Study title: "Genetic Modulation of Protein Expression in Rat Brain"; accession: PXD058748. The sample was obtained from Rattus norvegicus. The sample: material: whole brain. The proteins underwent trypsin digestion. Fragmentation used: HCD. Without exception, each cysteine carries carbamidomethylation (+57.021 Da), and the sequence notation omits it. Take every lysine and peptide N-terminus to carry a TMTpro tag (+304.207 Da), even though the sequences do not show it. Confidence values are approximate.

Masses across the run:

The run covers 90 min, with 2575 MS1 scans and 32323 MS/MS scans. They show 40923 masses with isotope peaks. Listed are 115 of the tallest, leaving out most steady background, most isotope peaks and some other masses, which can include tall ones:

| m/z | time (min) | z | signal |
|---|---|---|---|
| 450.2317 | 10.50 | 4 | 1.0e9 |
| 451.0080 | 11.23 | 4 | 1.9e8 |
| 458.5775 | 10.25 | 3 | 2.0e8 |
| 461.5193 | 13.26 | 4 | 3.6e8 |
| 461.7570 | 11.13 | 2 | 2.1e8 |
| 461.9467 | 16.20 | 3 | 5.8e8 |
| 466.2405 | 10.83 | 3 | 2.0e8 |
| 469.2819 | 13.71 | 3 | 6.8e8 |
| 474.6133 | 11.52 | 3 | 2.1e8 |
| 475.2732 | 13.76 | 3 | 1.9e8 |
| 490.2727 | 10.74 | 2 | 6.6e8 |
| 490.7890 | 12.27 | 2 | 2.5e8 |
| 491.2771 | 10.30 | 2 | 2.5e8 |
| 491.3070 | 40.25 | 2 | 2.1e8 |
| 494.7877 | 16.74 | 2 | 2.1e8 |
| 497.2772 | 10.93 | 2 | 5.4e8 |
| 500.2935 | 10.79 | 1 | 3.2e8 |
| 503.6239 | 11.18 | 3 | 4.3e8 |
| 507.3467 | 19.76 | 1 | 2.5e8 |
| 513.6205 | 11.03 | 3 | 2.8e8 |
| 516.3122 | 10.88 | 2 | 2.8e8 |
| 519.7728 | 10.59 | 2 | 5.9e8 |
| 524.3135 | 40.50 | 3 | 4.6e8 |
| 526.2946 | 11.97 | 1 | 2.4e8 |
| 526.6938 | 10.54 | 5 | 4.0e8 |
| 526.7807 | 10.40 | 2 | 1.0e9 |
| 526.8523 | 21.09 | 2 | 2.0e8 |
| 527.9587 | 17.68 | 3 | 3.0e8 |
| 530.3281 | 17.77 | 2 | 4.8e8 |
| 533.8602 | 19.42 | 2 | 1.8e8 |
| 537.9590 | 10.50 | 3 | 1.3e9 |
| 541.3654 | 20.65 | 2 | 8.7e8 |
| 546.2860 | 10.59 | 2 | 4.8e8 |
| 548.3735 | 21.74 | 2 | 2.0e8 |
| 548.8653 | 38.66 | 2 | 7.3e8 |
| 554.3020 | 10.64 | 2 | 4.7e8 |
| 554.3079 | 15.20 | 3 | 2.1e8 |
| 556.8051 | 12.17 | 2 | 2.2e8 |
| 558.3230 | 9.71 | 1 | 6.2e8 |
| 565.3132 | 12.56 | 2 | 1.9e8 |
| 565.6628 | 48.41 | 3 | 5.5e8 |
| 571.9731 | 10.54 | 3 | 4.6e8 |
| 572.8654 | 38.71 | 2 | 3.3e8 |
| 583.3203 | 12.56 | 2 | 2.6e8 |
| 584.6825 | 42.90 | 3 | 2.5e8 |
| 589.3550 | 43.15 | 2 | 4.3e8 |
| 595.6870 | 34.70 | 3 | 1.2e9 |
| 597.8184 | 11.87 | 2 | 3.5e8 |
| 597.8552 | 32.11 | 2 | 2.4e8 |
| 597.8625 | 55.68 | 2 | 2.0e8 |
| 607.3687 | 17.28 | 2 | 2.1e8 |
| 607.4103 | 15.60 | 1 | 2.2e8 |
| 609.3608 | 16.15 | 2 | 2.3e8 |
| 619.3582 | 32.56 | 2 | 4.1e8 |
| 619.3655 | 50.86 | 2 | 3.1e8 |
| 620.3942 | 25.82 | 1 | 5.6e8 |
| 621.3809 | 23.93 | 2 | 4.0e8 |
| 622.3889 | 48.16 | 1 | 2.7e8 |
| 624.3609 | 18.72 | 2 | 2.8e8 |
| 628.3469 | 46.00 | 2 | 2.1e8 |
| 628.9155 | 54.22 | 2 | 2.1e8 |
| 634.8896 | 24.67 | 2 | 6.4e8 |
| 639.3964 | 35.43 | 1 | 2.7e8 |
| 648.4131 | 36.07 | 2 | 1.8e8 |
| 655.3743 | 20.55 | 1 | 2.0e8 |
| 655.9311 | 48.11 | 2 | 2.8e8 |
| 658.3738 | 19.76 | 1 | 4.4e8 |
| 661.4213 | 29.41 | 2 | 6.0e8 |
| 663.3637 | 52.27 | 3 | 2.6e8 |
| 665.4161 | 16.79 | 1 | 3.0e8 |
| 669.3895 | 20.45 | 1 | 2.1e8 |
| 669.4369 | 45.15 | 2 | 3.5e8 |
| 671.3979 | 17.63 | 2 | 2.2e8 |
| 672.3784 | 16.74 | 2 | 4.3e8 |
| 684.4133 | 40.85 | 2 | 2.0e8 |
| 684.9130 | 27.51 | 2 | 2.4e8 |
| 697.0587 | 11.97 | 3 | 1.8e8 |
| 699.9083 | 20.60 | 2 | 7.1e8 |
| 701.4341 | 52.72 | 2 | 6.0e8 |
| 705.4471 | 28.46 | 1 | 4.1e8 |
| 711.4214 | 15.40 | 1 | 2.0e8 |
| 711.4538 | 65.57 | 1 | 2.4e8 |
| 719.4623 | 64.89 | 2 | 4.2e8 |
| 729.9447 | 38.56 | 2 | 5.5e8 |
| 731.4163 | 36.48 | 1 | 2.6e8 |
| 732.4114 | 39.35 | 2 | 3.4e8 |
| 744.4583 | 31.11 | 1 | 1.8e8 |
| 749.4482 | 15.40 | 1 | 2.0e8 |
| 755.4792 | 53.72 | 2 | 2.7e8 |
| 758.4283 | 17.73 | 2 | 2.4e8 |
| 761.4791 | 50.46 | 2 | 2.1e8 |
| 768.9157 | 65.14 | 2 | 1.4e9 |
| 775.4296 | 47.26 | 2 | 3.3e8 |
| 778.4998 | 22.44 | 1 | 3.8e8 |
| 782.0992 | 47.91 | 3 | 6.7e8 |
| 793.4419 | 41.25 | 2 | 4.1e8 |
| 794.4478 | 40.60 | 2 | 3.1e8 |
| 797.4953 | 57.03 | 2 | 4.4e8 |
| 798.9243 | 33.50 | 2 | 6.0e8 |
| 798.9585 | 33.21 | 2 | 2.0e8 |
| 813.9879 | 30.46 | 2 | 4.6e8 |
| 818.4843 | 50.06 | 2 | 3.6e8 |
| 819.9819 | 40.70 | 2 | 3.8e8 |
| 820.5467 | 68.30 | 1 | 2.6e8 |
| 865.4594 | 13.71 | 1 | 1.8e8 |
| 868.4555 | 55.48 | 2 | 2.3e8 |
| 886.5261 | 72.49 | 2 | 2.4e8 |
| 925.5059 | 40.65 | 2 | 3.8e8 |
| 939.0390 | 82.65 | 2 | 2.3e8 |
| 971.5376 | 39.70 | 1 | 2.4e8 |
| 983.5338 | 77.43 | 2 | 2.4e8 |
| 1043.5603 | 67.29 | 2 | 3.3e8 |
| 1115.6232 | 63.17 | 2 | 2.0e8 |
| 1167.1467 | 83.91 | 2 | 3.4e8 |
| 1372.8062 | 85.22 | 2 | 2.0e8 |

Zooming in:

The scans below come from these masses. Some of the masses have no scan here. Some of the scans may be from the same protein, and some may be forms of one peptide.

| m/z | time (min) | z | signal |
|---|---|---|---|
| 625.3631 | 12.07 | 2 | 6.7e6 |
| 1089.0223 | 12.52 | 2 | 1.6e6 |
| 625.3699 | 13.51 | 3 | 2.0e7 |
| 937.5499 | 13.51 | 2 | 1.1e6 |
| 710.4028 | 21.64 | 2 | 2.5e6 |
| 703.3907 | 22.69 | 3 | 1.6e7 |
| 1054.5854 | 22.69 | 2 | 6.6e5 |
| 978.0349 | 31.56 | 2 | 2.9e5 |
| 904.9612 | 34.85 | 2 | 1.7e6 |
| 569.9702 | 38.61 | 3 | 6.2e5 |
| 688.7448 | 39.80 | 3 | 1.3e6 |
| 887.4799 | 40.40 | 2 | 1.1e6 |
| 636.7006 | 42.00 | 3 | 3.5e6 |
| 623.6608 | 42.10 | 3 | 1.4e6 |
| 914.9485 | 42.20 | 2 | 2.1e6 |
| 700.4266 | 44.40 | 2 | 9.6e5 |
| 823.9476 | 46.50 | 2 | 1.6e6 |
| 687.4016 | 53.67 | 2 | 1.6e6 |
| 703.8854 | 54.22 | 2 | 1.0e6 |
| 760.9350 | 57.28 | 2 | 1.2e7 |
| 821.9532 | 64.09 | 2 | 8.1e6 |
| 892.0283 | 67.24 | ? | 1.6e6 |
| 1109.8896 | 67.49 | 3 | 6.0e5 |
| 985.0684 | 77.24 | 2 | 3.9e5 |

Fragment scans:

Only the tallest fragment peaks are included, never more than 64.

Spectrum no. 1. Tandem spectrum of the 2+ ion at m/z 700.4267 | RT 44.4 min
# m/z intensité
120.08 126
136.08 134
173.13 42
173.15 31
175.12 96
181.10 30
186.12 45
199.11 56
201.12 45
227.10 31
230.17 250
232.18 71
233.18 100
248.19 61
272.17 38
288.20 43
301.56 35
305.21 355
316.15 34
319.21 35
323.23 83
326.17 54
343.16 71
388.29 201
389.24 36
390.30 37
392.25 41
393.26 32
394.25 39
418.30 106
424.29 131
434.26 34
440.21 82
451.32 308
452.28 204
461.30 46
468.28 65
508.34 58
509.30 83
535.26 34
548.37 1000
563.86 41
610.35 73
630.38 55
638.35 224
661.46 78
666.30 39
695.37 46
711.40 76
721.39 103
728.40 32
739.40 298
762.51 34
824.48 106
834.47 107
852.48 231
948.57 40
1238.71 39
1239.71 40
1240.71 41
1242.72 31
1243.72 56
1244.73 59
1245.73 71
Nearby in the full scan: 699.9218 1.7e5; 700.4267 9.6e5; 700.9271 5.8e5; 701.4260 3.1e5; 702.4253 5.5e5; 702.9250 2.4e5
Potential peptides:
- FGETLPK (99%)
Labelled peaks: 548.37 is y2, 305.21 is whole tag, 451.32 is y1, 739.40 is b4, 852.48 is b5, 638.35 is b3, 452.28 is b1, 424.29 is a1, 120.08 is immonium F, 834.47 is b5-H2O, 824.48 is a5, 721.39 is b4-H2O, 509.30 is b2, 661.46 is y3, 711.40 is a4, 610.35 is a3, 948.57 is y6, 762.51 is y4

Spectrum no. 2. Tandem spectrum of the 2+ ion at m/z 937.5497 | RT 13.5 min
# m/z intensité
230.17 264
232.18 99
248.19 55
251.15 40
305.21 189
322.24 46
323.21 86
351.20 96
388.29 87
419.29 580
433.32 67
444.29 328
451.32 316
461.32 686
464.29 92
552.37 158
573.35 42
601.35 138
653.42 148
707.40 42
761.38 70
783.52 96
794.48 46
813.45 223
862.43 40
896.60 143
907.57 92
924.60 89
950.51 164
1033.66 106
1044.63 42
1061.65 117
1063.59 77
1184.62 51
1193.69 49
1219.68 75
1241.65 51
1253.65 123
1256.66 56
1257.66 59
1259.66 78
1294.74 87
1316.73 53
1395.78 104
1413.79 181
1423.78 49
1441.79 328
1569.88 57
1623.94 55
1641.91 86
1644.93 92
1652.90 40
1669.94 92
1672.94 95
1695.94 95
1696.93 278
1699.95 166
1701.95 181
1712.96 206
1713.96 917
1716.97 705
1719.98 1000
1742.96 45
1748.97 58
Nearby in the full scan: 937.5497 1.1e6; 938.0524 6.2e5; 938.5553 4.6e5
Potential peptides:
- RPPGVLHCTTK (99%)
Labelled peaks: 461.32 is b1, 451.32 is y1, 813.45 is y4, 305.21 is whole tag, 1413.79 is y10, 950.51 is y5, 552.37 is y2, 653.42 is y3, 896.60 is a6, 601.35 is internal PPGVLH, 1061.65 is b7, 1033.66 is a7, 1395.78 is y10-H2O, 351.20 is internal PPGV, 464.29 is internal PPGVL, 907.57 is b6-NH3, 924.60 is b6, 1063.59 is y6, 1219.68 is y8, 433.32 is a1, 1316.73 is y9, 1423.78 is b10, 794.48 is b5-NH3, 1044.63 is b7-NH3, 707.40 is y10^2+

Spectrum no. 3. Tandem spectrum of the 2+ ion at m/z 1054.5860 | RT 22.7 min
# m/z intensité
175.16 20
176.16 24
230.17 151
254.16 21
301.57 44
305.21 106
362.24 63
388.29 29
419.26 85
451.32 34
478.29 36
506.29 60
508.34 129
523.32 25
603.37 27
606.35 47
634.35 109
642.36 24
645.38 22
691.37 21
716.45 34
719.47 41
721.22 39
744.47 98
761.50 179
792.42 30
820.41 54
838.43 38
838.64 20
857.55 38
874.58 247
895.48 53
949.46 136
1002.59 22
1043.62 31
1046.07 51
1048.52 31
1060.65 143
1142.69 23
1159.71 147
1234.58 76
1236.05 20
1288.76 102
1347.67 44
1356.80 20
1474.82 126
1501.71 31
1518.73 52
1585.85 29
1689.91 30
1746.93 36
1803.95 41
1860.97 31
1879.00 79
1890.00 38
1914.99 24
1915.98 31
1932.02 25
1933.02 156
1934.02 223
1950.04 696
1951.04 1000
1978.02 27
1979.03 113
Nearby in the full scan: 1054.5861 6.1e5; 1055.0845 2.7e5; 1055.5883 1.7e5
Potential peptides:
- GGSQGEEVGELPRGK (99%)
Labelled peaks: 874.58 is y5, 761.50 is y4, 1159.71 is y8, 1060.65 is y7, 949.46 is b7, 508.34 is y2, 1474.82 is y11, 634.35 is b4, 305.21 is whole tag, 1288.76 is y9, 744.47 is y4-NH3, 419.26 is b2, 1234.58 is b10, 362.24 is b1, 506.29 is b3, 820.41 is b6, 1046.07 is parent-NH3^2+, 606.35 is a4, 1347.67 is b11, 857.55 is y5-NH3, 1746.93 is y14, 478.29 is a3, 451.32 is y1, 1048.52 is b8, 1043.62 is y7-NH3, 792.42 is a6, 1689.91 is y13, 1585.85 is y12-NH3, 1142.69 is y8-NH3, 691.37 is b5

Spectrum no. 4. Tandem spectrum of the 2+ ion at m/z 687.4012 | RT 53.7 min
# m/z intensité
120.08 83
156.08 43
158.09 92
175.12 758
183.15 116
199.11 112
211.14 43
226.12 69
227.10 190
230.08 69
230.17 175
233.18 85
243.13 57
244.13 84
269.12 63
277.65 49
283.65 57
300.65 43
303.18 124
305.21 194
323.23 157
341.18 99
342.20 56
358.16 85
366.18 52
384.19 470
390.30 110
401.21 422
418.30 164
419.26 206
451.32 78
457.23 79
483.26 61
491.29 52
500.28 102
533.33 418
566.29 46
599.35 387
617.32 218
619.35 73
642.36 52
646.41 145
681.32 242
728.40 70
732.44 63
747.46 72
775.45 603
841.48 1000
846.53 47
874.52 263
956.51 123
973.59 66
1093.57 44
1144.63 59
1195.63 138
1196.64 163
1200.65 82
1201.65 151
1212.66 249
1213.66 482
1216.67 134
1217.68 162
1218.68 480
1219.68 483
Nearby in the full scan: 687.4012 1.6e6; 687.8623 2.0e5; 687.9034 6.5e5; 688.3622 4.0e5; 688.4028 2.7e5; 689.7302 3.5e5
Potential peptides:
- LDLEVVPER (99%)
Labelled peaks: 841.48 is y7, 175.12 is y1, 775.45 is b4, 384.19 is y3-NH3, 401.21 is y3, 533.33 is b2, 599.35 is y5, 874.52 is b5, 305.21 is whole tag, 227.10 is internal PE, 418.30 is b1, 646.41 is b3, 956.51 is y8, 199.11 is internal PE-CO, 390.30 is a1, 500.28 is y4, 158.09 is y1-NH3, 358.16 is internal DLE, 457.23 is internal DLEV, 747.46 is a4, 728.40 is y6, 973.59 is b6, 483.26 is y4-NH3, 243.13 is internal LE, 342.20 is internal LEV, 846.53 is a5

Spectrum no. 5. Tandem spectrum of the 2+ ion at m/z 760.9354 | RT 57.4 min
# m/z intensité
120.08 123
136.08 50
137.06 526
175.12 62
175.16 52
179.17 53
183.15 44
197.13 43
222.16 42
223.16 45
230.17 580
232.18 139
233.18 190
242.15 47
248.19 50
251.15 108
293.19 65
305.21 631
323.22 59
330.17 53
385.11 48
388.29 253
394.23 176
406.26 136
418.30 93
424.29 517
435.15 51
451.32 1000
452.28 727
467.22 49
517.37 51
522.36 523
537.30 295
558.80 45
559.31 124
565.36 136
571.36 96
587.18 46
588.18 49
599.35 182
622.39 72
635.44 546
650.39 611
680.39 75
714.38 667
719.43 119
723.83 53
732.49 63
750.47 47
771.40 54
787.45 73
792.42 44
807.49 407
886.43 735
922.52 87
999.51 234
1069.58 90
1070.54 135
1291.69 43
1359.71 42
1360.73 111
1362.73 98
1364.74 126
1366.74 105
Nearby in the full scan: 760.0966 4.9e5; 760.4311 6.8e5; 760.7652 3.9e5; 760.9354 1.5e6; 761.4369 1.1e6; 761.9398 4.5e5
Potential peptides:
- FFDGDLAK (99%)
Labelled peaks: 451.32 is y1, 886.43 is b5, 452.28 is b1, 714.38 is b3, 305.21 is whole tag, 635.44 is y3, 522.36 is y2, 424.29 is a1, 807.49 is y5, 999.51 is b6, 599.35 is b2, 1070.54 is b7, 120.08 is immonium F, 571.36 is a2, 1069.58 is y7, 922.52 is y6, 771.40 is b4, 435.15 is internal FDGD, 750.47 is y4

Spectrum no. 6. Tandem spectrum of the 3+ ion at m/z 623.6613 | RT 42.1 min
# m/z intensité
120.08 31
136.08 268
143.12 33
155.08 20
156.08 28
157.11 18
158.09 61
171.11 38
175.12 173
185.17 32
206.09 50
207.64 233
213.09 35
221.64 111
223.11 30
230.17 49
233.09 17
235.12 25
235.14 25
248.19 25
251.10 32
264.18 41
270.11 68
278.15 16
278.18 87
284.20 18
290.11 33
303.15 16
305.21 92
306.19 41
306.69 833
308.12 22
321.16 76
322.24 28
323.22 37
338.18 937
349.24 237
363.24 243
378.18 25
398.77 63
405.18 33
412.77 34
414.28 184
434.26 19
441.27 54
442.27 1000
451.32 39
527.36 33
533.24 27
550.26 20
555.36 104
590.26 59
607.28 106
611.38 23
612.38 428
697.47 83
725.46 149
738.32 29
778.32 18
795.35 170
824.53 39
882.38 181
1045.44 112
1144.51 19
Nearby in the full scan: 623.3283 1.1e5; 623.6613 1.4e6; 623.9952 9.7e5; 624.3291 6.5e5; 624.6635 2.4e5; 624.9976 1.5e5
Potential peptides:
- HIGLVYSGMGPDYR (99%)
Labelled peaks: 442.27 is b1, 338.18 is y2, 306.69 is b3^2+, 612.38 is b3, 136.08 is immonium Y, 363.24 is b4^2+, 414.28 is a1, 882.38 is y8, 175.12 is y1, 795.35 is y7, 725.46 is b4, 1045.44 is y9, 221.64 is b1^2+, 607.28 is y5, 555.36 is b2, 305.21 is whole tag, 278.18 is b2^2+, 697.47 is a4, 321.16 is y2-NH3, 270.11 is internal GPD, 158.09 is y1-NH3, 590.26 is y5-NH3, 824.53 is b5, 171.11 is internal IG, 213.09 is internal PD, 412.77 is b5^2+, 527.36 is a2, 143.12 is internal IG-CO, 290.11 is internal YSG-H2O, 251.10 is internal YS, 223.11 is internal YS-CO, 738.32 is y6, 533.24 is y4-NH3, 308.12 is internal YSG, 155.08 is internal GP, 550.26 is y4, 1144.51 is y10, 157.11 is y1-H2O, 284.20 is internal IGL, 778.32 is y7-NH3, 233.09 is internal YS-H2O

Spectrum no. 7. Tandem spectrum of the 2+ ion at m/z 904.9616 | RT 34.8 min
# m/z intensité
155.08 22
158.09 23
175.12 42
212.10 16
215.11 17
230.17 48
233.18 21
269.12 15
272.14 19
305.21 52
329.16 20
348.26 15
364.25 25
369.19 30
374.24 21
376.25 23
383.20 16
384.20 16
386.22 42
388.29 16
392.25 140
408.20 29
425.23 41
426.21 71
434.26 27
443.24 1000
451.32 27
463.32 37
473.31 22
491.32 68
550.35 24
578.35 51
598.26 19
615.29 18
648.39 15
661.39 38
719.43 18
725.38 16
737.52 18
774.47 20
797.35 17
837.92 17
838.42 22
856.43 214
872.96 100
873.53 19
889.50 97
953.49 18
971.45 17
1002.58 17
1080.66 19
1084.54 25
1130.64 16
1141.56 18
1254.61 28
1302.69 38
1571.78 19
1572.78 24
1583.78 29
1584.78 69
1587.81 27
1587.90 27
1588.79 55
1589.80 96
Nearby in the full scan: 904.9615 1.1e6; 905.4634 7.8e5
Potential peptides:
- SVSM(ox)LDLQGDGPGGR (99%)
Labelled peaks: 443.24 is y5, 856.43 is y9, 392.25 is b1, 872.96 is parent-CH4SO^2+, 889.50 is b6-CH4SO, 426.21 is y5-NH3, 491.32 is b2, 305.21 is whole tag, 578.35 is b3, 386.22 is y4, 175.12 is y1, 661.39 is b4-CH4SO, 1302.69 is b10-CH4SO, 463.32 is a2, 369.19 is y4-NH3, 1254.61 is y13-CH4SO, 364.25 is a1, 1084.54 is y11, 550.35 is a3, 158.09 is y1-NH3, 838.42 is y9-H2O, 473.31 is b2-H2O, 155.08 is internal GP, 774.47 is b5-CH4SO, 272.14 is y3-NH3, 598.26 is y7-NH3, 953.49 is b6, 615.29 is y7, 215.11 is y2-NH3, 971.45 is y10, 1002.58 is b7-CH4SO, 212.10 is internal GPG, 725.38 is b4, 1130.64 is b8-CH4SO, 269.12 is internal GPGG

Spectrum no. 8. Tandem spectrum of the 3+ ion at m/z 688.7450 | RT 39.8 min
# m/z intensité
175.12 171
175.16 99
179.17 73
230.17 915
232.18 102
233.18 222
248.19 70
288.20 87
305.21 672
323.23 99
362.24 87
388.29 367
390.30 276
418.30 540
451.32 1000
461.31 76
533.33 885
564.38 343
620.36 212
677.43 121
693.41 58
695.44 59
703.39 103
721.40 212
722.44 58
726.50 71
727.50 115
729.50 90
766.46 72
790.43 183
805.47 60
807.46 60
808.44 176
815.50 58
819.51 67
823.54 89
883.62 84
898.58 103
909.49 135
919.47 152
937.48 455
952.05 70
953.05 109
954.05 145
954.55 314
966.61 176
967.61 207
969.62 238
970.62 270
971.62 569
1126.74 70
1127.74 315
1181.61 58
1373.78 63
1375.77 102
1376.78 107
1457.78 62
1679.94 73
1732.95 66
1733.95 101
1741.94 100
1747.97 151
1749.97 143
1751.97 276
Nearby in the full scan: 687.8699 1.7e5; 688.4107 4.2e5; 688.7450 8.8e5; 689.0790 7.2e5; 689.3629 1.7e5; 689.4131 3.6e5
Potential peptides:
- LDSTSEPFKK (99%)
Labelled peaks: 451.32 is y1, 533.33 is b2, 305.21 is whole tag, 418.30 is b1, 937.48 is b6, 564.38 is y4^2+, 1127.74 is y4, 390.30 is a1, 620.36 is b3, 721.40 is b4, 790.43 is b5-H2O, 808.44 is b5, 919.47 is b6-H2O, 909.49 is a6, 677.43 is internal PFK, 703.39 is b4-H2O, 883.62 is y2, 766.46 is y8^2+, 807.46 is b9^2+, 693.41 is a4, 1181.61 is b8

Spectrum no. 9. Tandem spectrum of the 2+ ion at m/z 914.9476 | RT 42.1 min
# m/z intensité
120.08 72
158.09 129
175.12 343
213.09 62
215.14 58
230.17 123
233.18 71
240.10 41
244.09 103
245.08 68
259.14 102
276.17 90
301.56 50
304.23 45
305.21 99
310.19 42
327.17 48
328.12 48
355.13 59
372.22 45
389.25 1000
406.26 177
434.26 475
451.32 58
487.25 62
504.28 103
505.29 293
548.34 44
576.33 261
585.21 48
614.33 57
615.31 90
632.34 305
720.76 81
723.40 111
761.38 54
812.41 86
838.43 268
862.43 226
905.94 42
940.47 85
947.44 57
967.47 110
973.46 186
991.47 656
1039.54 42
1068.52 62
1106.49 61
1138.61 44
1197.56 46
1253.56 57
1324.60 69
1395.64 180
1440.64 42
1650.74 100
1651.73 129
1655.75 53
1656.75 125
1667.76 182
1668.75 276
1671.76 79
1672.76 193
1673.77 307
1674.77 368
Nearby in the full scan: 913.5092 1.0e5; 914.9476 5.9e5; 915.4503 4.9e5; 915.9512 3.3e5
Potential peptides:
- EAAFDETEQDLTR (99%)
Labelled peaks: 389.25 is y3, 991.47 is y8, 434.26 is b1, 175.12 is y1, 632.34 is y5, 505.29 is b2, 838.43 is b5, 576.33 is b3, 862.43 is y7, 973.46 is y8-H2O, 1395.64 is y12, 406.26 is a1, 158.09 is y1-NH3, 723.40 is b4, 967.47 is b6, 504.28 is y4, 244.09 is internal QD, 259.14 is y2-NH3, 305.21 is whole tag, 276.17 is y2, 615.31 is y5-NH3, 120.08 is immonium F, 1324.60 is y11, 245.08 is internal DE, 487.25 is y4-NH3, 1068.52 is b7, 1106.49 is y9, 215.14 is internal LT, 1253.56 is y10, 614.33 is y5-H2O, 761.38 is y6, 1197.56 is b8, 372.22 is y3-NH3, 548.34 is a3, 905.94 is parent-H2O^2+, 1440.64 is b10

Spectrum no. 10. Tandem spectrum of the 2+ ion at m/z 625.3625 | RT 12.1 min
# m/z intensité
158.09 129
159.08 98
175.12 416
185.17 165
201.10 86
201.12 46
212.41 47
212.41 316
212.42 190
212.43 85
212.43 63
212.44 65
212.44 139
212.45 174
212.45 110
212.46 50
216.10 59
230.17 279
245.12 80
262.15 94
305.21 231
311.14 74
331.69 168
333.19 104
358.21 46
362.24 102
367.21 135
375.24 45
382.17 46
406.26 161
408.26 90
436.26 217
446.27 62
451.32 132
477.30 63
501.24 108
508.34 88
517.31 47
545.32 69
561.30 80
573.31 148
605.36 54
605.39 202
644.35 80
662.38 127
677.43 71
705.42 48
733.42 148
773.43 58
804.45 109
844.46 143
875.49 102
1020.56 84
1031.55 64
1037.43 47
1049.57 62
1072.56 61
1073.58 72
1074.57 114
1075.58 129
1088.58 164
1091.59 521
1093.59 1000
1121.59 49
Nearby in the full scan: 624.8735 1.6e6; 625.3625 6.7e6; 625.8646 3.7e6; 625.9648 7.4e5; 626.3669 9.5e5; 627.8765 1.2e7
Potential peptides:
- TAQGAAALSR (99%)
Labelled peaks: 175.12 is y1, 305.21 is whole tag, 406.26 is b1, 733.42 is b5, 844.46 is y9, 158.09 is y1-NH3, 662.38 is b4, 804.45 is b6, 875.49 is b7, 262.15 is y2, 245.12 is y2-NH3, 477.30 is b2, 446.27 is y4, 773.43 is y8, 605.36 is b3, 705.42 is a5, 517.31 is y5, 358.21 is y3-NH3, 375.24 is y3

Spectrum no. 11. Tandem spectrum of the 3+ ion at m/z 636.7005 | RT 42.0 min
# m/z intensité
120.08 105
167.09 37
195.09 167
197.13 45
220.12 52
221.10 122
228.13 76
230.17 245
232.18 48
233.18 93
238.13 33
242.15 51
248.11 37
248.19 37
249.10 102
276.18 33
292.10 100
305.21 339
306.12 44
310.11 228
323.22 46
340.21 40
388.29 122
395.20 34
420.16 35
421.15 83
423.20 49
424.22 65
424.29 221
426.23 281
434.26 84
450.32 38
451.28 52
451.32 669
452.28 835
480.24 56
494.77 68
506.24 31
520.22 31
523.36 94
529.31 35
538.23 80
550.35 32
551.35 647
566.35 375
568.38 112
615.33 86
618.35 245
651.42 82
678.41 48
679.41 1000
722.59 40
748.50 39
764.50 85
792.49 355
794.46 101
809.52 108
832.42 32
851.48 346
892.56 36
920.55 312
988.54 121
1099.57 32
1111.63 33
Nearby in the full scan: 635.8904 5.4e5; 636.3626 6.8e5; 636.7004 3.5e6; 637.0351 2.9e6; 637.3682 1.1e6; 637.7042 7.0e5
Potential peptides:
- FVQLQHGDIDK (99%)
Labelled peaks: 679.41 is b3, 452.28 is b1, 451.32 is y1, 551.35 is b2, 566.35 is y2, 792.49 is b4, 851.48 is y5, 305.21 is whole tag, 920.55 is b5, 310.11 is internal HGD, 424.29 is a1, 195.09 is internal HG, 988.54 is y6, 120.08 is immonium F, 794.46 is y4, 523.36 is a2, 615.33 is b8^2+, 764.50 is a4, 651.42 is a3, 228.13 is internal VQ, 494.77 is y6^2+, 242.15 is internal QL, 423.20 is internal HGDI, 167.09 is internal HG-CO, 892.56 is a5, 529.31 is b6^2+, 1099.57 is y7-NH3

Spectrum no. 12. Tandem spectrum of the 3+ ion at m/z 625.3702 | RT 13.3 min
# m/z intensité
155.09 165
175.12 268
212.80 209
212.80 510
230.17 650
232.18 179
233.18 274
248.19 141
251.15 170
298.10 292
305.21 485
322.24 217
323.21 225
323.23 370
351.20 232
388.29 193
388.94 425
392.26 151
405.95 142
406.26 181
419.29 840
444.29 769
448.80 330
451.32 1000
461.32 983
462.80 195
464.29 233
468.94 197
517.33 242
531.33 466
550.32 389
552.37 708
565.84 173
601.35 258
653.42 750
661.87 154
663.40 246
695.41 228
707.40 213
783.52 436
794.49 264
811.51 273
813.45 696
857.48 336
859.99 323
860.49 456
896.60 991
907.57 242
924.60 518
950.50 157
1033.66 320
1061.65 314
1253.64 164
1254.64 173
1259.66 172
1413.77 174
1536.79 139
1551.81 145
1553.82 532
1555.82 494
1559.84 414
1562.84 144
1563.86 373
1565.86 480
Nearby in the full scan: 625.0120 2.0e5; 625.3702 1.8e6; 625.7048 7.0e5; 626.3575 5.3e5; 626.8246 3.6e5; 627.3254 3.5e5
Same neutral mass as scan 2, in a different charge state and at about the same time. Shared peaks include scan 2's b7, y1, y2, y3, y4, y5, y10 and y10^2+.
Potential peptides:
- RPPGVLHCTTK (99%)
Labelled peaks: 451.32 is y1, 896.60 is a6, 461.32 is b1, 653.42 is y3, 552.37 is y2, 813.45 is y4, 924.60 is b6, 305.21 is whole tag, 531.33 is b7^2+, 783.52 is a5, 1033.66 is a7, 1061.65 is b7, 811.51 is b5, 794.49 is b5-NH3, 601.35 is internal PPGVLH, 907.57 is b6-NH3, 464.29 is internal PPGVL, 351.20 is internal PPGV, 695.41 is b4-NH3, 707.40 is y10^2+, 462.80 is b6^2+, 406.26 is b5^2+, 1413.77 is y10, 950.50 is y5, 661.87 is b9^2+

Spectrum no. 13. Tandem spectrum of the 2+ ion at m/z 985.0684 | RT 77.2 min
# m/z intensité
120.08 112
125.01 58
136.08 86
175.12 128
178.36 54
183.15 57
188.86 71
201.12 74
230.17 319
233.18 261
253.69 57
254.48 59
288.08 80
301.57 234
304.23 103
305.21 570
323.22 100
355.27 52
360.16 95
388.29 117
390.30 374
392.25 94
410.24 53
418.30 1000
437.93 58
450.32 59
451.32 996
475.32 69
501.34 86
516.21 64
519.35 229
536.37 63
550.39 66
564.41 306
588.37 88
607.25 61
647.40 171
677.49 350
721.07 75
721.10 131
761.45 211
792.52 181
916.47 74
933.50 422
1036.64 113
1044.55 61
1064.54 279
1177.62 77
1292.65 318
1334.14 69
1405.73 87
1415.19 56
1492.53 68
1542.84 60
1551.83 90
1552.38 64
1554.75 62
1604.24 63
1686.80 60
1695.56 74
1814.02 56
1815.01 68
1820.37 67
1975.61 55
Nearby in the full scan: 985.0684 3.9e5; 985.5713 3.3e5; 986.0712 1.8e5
Potential peptides:
- LTQNGDMLDLLK (99%)
Labelled peaks: 418.30 is b1, 451.32 is y1, 305.21 is whole tag, 933.50 is b6, 390.30 is a1, 677.49 is y3, 1292.65 is b9, 564.41 is y2, 1064.54 is b7, 519.35 is b2, 761.45 is b4, 792.52 is y4, 647.40 is b3, 1036.64 is y6, 360.16 is internal DML, 1551.83 is y11, 1405.73 is b10, 501.34 is b2-H2O, 1177.62 is b8, 916.47 is b6-NH3

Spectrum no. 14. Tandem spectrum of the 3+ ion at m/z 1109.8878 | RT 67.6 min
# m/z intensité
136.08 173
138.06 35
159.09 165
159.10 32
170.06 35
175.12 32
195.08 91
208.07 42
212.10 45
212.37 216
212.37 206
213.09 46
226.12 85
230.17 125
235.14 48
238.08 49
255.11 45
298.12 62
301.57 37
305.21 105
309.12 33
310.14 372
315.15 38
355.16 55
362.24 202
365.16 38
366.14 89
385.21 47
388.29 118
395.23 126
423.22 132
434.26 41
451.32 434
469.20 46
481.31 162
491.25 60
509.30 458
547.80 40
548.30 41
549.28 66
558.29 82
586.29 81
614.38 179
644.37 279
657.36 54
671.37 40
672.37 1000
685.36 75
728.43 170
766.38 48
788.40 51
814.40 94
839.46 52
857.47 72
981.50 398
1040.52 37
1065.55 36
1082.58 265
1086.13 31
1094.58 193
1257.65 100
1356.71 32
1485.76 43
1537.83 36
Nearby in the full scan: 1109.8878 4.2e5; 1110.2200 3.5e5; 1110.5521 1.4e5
Potential peptides:
- GFYPPDIYVEWQM(ox)NGQPQENYK (90%)
Labelled peaks: 672.37 is b3, 509.30 is b2, 451.32 is y1, 981.50 is b6, 310.14 is internal PPD, 644.37 is a3, 1082.58 is y6, 362.24 is b1, 1094.58 is b7, 614.38 is y2, 136.08 is immonium Y, 728.43 is y3, 159.09 is immonium W, 481.31 is a2, 423.22 is internal PPDI, 305.21 is whole tag, 1257.65 is b8, 226.12 is internal QP, 586.29 is internal PPDIY, 685.36 is internal PPDIYV, 857.47 is y4, 491.25 is internal DIYV, 355.16 is internal PQE, 839.46 is y4-H2O, 213.09 is internal PD, 469.20 is internal PQEN, 1485.76 is b10, 315.15 is internal WQ, 1065.55 is y6-NH3, 1356.71 is b9

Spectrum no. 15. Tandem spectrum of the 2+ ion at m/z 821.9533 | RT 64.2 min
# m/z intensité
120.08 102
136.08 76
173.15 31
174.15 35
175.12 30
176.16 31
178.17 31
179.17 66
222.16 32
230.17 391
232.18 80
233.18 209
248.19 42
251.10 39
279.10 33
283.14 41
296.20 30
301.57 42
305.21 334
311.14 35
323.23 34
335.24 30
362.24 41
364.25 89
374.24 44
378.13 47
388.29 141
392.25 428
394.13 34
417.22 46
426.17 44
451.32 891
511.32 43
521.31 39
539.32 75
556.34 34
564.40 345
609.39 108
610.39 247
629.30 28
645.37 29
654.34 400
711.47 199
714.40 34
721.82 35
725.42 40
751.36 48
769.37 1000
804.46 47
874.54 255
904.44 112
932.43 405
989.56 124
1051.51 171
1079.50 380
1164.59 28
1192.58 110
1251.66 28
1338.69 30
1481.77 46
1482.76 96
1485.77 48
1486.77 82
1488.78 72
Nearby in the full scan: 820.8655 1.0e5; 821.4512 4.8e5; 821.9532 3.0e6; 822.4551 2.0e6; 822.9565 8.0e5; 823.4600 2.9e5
Potential peptides:
- SFDDYFLK (99%)
Labelled peaks: 769.37 is b4, 451.32 is y1, 392.25 is b1, 932.43 is b5, 654.34 is b3, 1079.50 is b6, 564.40 is y2, 305.21 is whole tag, 874.54 is y4, 711.47 is y3, 1051.51 is a6, 989.56 is y5, 904.44 is a5, 1192.58 is b7, 120.08 is immonium F, 364.25 is a1, 136.08 is immonium Y, 539.32 is b2, 751.36 is b4-H2O, 378.13 is internal FDD, 426.17 is internal DYF, 511.32 is a2, 283.14 is internal YF-CO, 251.10 is internal DY-CO, 521.31 is b2-H2O, 311.14 is internal YF, 394.13 is internal DDY, 279.10 is internal DY, 1251.66 is y7, 1164.59 is a7

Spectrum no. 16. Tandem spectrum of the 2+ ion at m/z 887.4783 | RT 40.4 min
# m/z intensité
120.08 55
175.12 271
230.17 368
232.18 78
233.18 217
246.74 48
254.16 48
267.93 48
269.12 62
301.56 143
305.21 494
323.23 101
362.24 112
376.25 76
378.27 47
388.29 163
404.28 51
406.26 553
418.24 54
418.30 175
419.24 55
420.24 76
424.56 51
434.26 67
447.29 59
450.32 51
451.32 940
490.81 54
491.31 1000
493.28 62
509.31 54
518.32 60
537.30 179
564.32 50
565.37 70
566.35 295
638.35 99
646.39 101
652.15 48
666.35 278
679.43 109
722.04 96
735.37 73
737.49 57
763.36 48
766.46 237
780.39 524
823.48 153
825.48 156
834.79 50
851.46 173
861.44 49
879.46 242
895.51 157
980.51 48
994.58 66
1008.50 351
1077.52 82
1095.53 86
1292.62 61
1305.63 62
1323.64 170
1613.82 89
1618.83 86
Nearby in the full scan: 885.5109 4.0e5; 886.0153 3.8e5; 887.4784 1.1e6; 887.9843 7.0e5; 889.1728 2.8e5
Potential peptides:
- TMENVESLDK (99%)
Labelled peaks: 451.32 is y1, 406.26 is b1, 780.39 is b4, 305.21 is whole tag, 1008.50 is b6, 566.35 is y2, 666.35 is b3, 879.46 is b5, 766.46 is y4, 537.30 is b2, 851.46 is a5, 1323.64 is b9, 895.51 is y5, 679.43 is y3, 638.35 is a3, 1095.53 is b7, 1077.52 is b7-H2O, 994.58 is y6, 1305.63 is b9-H2O, 509.31 is a2, 861.44 is b5-H2O, 763.36 is b4-NH3, 980.51 is a6, 378.27 is a1

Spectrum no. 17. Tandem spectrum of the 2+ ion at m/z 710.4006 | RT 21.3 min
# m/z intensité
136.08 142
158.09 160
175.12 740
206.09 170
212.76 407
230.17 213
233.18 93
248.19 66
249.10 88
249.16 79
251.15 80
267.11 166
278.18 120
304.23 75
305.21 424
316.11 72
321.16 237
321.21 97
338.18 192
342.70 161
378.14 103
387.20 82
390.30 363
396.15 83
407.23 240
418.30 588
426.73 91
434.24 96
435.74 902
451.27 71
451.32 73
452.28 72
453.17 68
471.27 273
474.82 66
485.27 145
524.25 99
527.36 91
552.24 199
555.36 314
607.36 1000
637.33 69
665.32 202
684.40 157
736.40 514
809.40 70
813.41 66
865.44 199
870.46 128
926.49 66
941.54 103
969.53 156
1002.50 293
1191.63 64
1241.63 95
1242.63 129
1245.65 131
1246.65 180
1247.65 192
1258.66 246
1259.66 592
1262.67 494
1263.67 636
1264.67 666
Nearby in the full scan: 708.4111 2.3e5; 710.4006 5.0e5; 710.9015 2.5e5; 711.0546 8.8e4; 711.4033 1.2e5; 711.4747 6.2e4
Potential peptides:
- LHEEGVIYR (99%)
Labelled peaks: 607.36 is y5, 435.74 is b5^2+, 175.12 is y1, 418.30 is b1, 736.40 is y6, 305.21 is whole tag, 390.30 is a1, 555.36 is b2, 1002.50 is y8, 407.23 is b4^2+, 321.16 is y2-NH3, 865.44 is y7, 338.18 is y2, 267.11 is internal HE, 158.09 is y1-NH3, 684.40 is b3, 969.53 is b6, 485.27 is b6^2+, 136.08 is immonium Y, 870.46 is b5, 378.14 is internal HEE-H2O, 941.54 is a6, 434.24 is y3-NH3, 527.36 is a2, 426.73 is b5-H2O^2+, 249.10 is internal HE-H2O, 396.15 is internal HEE, 316.11 is internal EEG, 451.27 is y3, 453.17 is internal HEEG

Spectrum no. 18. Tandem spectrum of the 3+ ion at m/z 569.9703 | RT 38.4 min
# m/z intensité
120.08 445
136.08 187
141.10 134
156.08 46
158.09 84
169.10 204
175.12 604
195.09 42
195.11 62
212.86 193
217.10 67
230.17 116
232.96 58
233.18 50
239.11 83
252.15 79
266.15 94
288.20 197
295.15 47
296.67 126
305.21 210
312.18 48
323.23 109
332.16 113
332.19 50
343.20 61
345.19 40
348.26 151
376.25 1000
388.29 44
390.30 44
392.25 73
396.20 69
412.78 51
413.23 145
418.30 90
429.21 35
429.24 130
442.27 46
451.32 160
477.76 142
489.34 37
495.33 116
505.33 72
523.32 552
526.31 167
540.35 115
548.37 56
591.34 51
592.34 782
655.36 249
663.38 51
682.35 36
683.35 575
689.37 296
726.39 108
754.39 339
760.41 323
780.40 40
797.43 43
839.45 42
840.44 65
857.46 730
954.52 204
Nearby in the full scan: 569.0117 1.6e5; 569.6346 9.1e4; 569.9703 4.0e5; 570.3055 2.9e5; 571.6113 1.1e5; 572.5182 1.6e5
Potential peptides:
- AFCAPPAYLTHR (99%)
Labelled peaks: 376.25 is b1, 857.46 is y7, 175.12 is y1, 683.35 is b3, 523.32 is b2, 120.08 is immonium F, 754.39 is b4, 760.41 is y6, 689.37 is y5, 655.36 is a3, 305.21 is whole tag, 954.52 is y8, 169.10 is internal AP, 136.08 is immonium Y, 526.31 is y4, 348.26 is a1, 413.23 is y3, 477.76 is y8^2+, 141.10 is internal AP-CO, 429.24 is y7^2+, 495.33 is a2, 332.16 is internal PAY, 726.39 is a4, 266.15 is internal APP, 158.09 is y1-NH3, 239.11 is internal TH, 396.20 is y3-NH3, 840.44 is y7-NH3, 195.11 is internal PP, 312.18 is y2, 295.15 is y2-NH3, 839.45 is y7-H2O, 345.19 is y5^2+, 429.21 is internal PPAY

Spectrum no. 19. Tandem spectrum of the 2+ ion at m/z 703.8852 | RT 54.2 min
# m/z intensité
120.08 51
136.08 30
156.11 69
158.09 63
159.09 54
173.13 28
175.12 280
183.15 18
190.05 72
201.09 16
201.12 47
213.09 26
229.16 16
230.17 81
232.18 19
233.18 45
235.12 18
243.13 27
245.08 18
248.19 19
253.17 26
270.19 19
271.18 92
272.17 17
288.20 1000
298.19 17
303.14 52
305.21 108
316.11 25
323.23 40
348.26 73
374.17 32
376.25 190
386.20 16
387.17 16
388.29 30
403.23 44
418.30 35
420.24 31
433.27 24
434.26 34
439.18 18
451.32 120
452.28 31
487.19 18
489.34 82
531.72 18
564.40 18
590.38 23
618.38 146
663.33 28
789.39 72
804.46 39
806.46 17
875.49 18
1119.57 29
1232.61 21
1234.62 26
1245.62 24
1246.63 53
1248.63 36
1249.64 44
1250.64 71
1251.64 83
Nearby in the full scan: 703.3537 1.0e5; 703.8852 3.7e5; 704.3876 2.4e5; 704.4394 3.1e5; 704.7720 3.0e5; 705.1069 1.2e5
Potential peptides:
- AIEWAEDIR (99%)
Labelled peaks: 288.20 is y2, 175.12 is y1, 376.25 is b1, 618.38 is b3, 305.21 is whole tag, 271.18 is y2-NH3, 489.34 is b2, 348.26 is a1, 789.39 is y6, 158.09 is y1-NH3, 159.09 is immonium W, 403.23 is y3, 804.46 is b4, 1119.57 is b7, 243.13 is internal IE, 316.11 is internal AED, 590.38 is a3, 270.19 is y2-H2O, 875.49 is b5, 245.08 is internal ED, 386.20 is y3-NH3, 201.09 is internal AE, 387.17 is internal EWA

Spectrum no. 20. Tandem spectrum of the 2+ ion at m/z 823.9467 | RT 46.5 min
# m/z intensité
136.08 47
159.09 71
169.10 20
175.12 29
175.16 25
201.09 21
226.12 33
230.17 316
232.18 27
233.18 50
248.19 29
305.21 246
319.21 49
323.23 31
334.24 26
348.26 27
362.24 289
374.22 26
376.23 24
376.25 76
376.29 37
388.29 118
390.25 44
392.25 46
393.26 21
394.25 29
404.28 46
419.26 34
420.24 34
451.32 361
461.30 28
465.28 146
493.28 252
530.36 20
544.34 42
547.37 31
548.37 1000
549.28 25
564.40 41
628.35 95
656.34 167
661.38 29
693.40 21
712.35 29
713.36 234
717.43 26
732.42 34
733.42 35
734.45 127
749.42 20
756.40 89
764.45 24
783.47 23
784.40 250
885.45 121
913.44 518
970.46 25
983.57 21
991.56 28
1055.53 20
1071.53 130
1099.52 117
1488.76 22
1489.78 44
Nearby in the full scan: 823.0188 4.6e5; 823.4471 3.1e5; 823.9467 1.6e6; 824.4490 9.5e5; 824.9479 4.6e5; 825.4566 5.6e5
Potential peptides:
- GMYGAEWPK (99%)
Labelled peaks: 548.37 is y2, 913.44 is b6, 451.32 is y1, 362.24 is b1, 493.28 is b2, 784.40 is b5, 305.21 is whole tag, 713.36 is b4, 656.34 is b3, 465.28 is a2, 1071.53 is a7, 734.45 is y3, 885.45 is a6, 1099.52 is b7, 628.35 is a3, 756.40 is a5, 159.09 is immonium W, 136.08 is immonium Y, 991.56 is y6, 334.24 is a1, 717.43 is y3-NH3, 201.09 is internal AE, 530.36 is y2-H2O

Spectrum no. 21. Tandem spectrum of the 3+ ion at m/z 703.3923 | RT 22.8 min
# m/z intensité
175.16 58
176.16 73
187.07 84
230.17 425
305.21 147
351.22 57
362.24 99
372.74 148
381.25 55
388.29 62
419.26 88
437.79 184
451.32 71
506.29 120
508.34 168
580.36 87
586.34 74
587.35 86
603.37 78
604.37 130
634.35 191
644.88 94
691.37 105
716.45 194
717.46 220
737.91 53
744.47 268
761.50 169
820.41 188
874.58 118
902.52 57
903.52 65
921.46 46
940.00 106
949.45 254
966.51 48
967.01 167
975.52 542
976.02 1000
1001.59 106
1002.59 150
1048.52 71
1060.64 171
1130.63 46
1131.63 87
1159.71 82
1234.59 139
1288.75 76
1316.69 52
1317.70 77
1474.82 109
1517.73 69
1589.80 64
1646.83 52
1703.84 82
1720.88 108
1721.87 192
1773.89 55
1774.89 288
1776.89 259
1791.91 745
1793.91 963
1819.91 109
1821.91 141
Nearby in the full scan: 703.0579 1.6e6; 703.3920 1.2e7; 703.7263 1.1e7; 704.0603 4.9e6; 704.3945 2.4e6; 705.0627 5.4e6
The same neutral mass as scan 3, in a different charge state and at about the same time. The peaks in common include that scan's y1, y2, y4, y5, y7, y8, y9 and y11.
Potential peptides:
- GGSQGEEVGELPRGK (99%)
Labelled peaks: 744.47 is y4-NH3, 949.45 is b7, 634.35 is b4, 820.41 is b6, 437.79 is y5^2+, 1060.64 is y7, 761.50 is y4, 508.34 is y2, 372.74 is y4-NH3^2+, 305.21 is whole tag, 1234.59 is b10, 506.29 is b3, 874.58 is y5, 1474.82 is y11, 691.37 is b5, 362.24 is b1, 644.88 is y9^2+, 419.26 is b2, 580.36 is y8^2+, 1159.71 is y8, 1288.75 is y9, 1048.52 is b8, 451.32 is y1, 381.25 is y4^2+, 737.91 is y11^2+, 921.46 is a7

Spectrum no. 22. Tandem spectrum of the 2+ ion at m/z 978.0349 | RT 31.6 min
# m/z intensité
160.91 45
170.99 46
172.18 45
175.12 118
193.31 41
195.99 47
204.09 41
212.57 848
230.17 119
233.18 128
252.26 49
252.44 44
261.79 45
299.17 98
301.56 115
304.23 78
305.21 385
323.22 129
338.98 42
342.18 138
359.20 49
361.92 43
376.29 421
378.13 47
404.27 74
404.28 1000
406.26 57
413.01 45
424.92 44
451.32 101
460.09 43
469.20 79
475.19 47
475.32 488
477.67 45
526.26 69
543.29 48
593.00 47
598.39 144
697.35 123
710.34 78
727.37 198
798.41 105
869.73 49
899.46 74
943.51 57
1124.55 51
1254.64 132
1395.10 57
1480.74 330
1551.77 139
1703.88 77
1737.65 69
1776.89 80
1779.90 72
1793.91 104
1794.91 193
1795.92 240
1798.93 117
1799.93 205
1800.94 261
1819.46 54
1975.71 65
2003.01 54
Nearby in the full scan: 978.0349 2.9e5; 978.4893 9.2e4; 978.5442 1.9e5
Potential peptides:
- VAPENQLTAPSPSPSR (99%)
Labelled peaks: 404.28 is b1, 475.32 is b2, 376.29 is a1, 305.21 is whole tag, 1480.74 is y14, 727.37 is y7, 1551.77 is y15, 342.18 is y3-NH3, 1254.64 is y12, 175.12 is y1, 798.41 is y8, 469.20 is internal PENQ, 710.34 is y7-NH3, 899.46 is y9, 526.26 is y5-NH3, 943.51 is b6, 359.20 is y3, 543.29 is y5

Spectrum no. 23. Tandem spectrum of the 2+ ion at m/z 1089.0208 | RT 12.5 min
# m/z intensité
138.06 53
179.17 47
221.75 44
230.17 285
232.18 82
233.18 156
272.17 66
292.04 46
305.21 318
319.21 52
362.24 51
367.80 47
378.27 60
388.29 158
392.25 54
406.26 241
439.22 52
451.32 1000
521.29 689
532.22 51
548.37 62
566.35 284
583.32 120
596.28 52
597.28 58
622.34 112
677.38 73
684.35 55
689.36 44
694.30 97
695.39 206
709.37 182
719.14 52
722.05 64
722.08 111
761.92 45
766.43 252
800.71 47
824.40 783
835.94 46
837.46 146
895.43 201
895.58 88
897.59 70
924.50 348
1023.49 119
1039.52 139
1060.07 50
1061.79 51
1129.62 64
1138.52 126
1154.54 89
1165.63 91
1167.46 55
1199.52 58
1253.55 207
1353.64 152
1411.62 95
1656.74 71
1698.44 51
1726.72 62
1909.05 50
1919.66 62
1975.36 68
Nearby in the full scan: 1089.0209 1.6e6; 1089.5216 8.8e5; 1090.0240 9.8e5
Potential peptides:
- TDTSDAQDDSAAEDK (99%)
Labelled peaks: 451.32 is y1, 824.40 is b5, 521.29 is b2, 924.50 is y6, 305.21 is whole tag, 566.35 is y2, 766.43 is y4, 406.26 is b1, 1253.55 is b9, 695.39 is y3, 895.43 is b6, 709.37 is b4, 1353.64 is y10, 837.46 is y5, 1039.52 is y7, 1138.52 is b8, 1023.49 is b7, 622.34 is b3, 1411.62 is b11, 1154.54 is y8, 677.38 is y3-H2O, 1656.74 is y13, 1726.72 is b14, 378.27 is a1

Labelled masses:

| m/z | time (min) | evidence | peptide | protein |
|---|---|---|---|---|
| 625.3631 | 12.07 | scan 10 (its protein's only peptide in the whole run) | TAQGAAALSR | Galk1 (rests on one peptide) |
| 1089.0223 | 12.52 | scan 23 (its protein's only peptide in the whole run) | TDTSDAQDDSAAEDK | Dzip3 (rests on one peptide) |
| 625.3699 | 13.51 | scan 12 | RPPGVLHCTTK | Cnp |
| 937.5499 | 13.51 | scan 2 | RPPGVLHCTTK | Cnp |
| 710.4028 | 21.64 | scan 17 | LHEEGVIYR | Vars1 |
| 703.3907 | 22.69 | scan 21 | GGSQGEEVGELPRGK | Cnp |
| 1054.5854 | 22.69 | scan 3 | GGSQGEEVGELPRGK | Cnp |
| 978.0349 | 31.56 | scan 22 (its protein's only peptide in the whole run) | VAPENQLTAPSPSPSR | Ahctf1 (rests on one peptide) |
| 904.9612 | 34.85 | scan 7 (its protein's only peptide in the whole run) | SVSM(ox)LDLQGDGPGGR | Syngap1 (rests on one peptide) |
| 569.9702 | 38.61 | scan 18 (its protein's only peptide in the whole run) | AFCAPPAYLTHR | Ndufb9 (rests on one peptide) |
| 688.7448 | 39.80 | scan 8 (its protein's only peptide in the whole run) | LDSTSEPFKK | Tsc22d1 (rests on one peptide) |
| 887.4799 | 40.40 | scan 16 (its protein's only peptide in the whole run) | TMENVESLDK | Sin3a (rests on one peptide) |
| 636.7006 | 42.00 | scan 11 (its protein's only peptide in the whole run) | FVQLQHGDIDK | Cpeb2 (rests on one peptide) |
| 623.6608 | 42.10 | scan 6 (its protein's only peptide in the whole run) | HIGLVYSGMGPDYR | Psma2 (rests on one peptide) |
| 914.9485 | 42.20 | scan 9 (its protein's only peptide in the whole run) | EAAFDETEQDLTR | Rig1 (rests on one peptide) |
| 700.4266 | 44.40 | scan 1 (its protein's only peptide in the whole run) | FGETLPK | Inpp5d (rests on one peptide) |
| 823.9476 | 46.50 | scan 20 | GMYGAEWPK | GLTP |
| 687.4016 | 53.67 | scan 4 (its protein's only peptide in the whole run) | LDLEVVPER | Phaf1 (rests on one peptide) |
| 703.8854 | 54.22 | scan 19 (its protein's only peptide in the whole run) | AIEWAEDIR | Ubap1 (rests on one peptide) |
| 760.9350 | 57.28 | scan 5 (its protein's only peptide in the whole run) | FFDGDLAK | Gnpda1 (rests on one peptide) |
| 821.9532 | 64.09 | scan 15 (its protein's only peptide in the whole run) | SFDDYFLK | Grm1 (rests on one peptide) |
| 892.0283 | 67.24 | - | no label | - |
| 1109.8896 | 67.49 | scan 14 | GFYPPDIYVEWQM(ox)NGQPQENYK | Ig gamma-1 chain C region (P20759) |
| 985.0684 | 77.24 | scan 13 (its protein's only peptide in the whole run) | LTQNGDMLDLLK | Dock4 (rests on one peptide) |

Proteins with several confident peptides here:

- Scans 2, 3, 12 and 21: 2 peptides of 2',3'-cyclic-nucleotide 3'-phosphodiesterase (Cnp, P13233). These scans cover residues 244-254 and 356-370 of its 420 residues.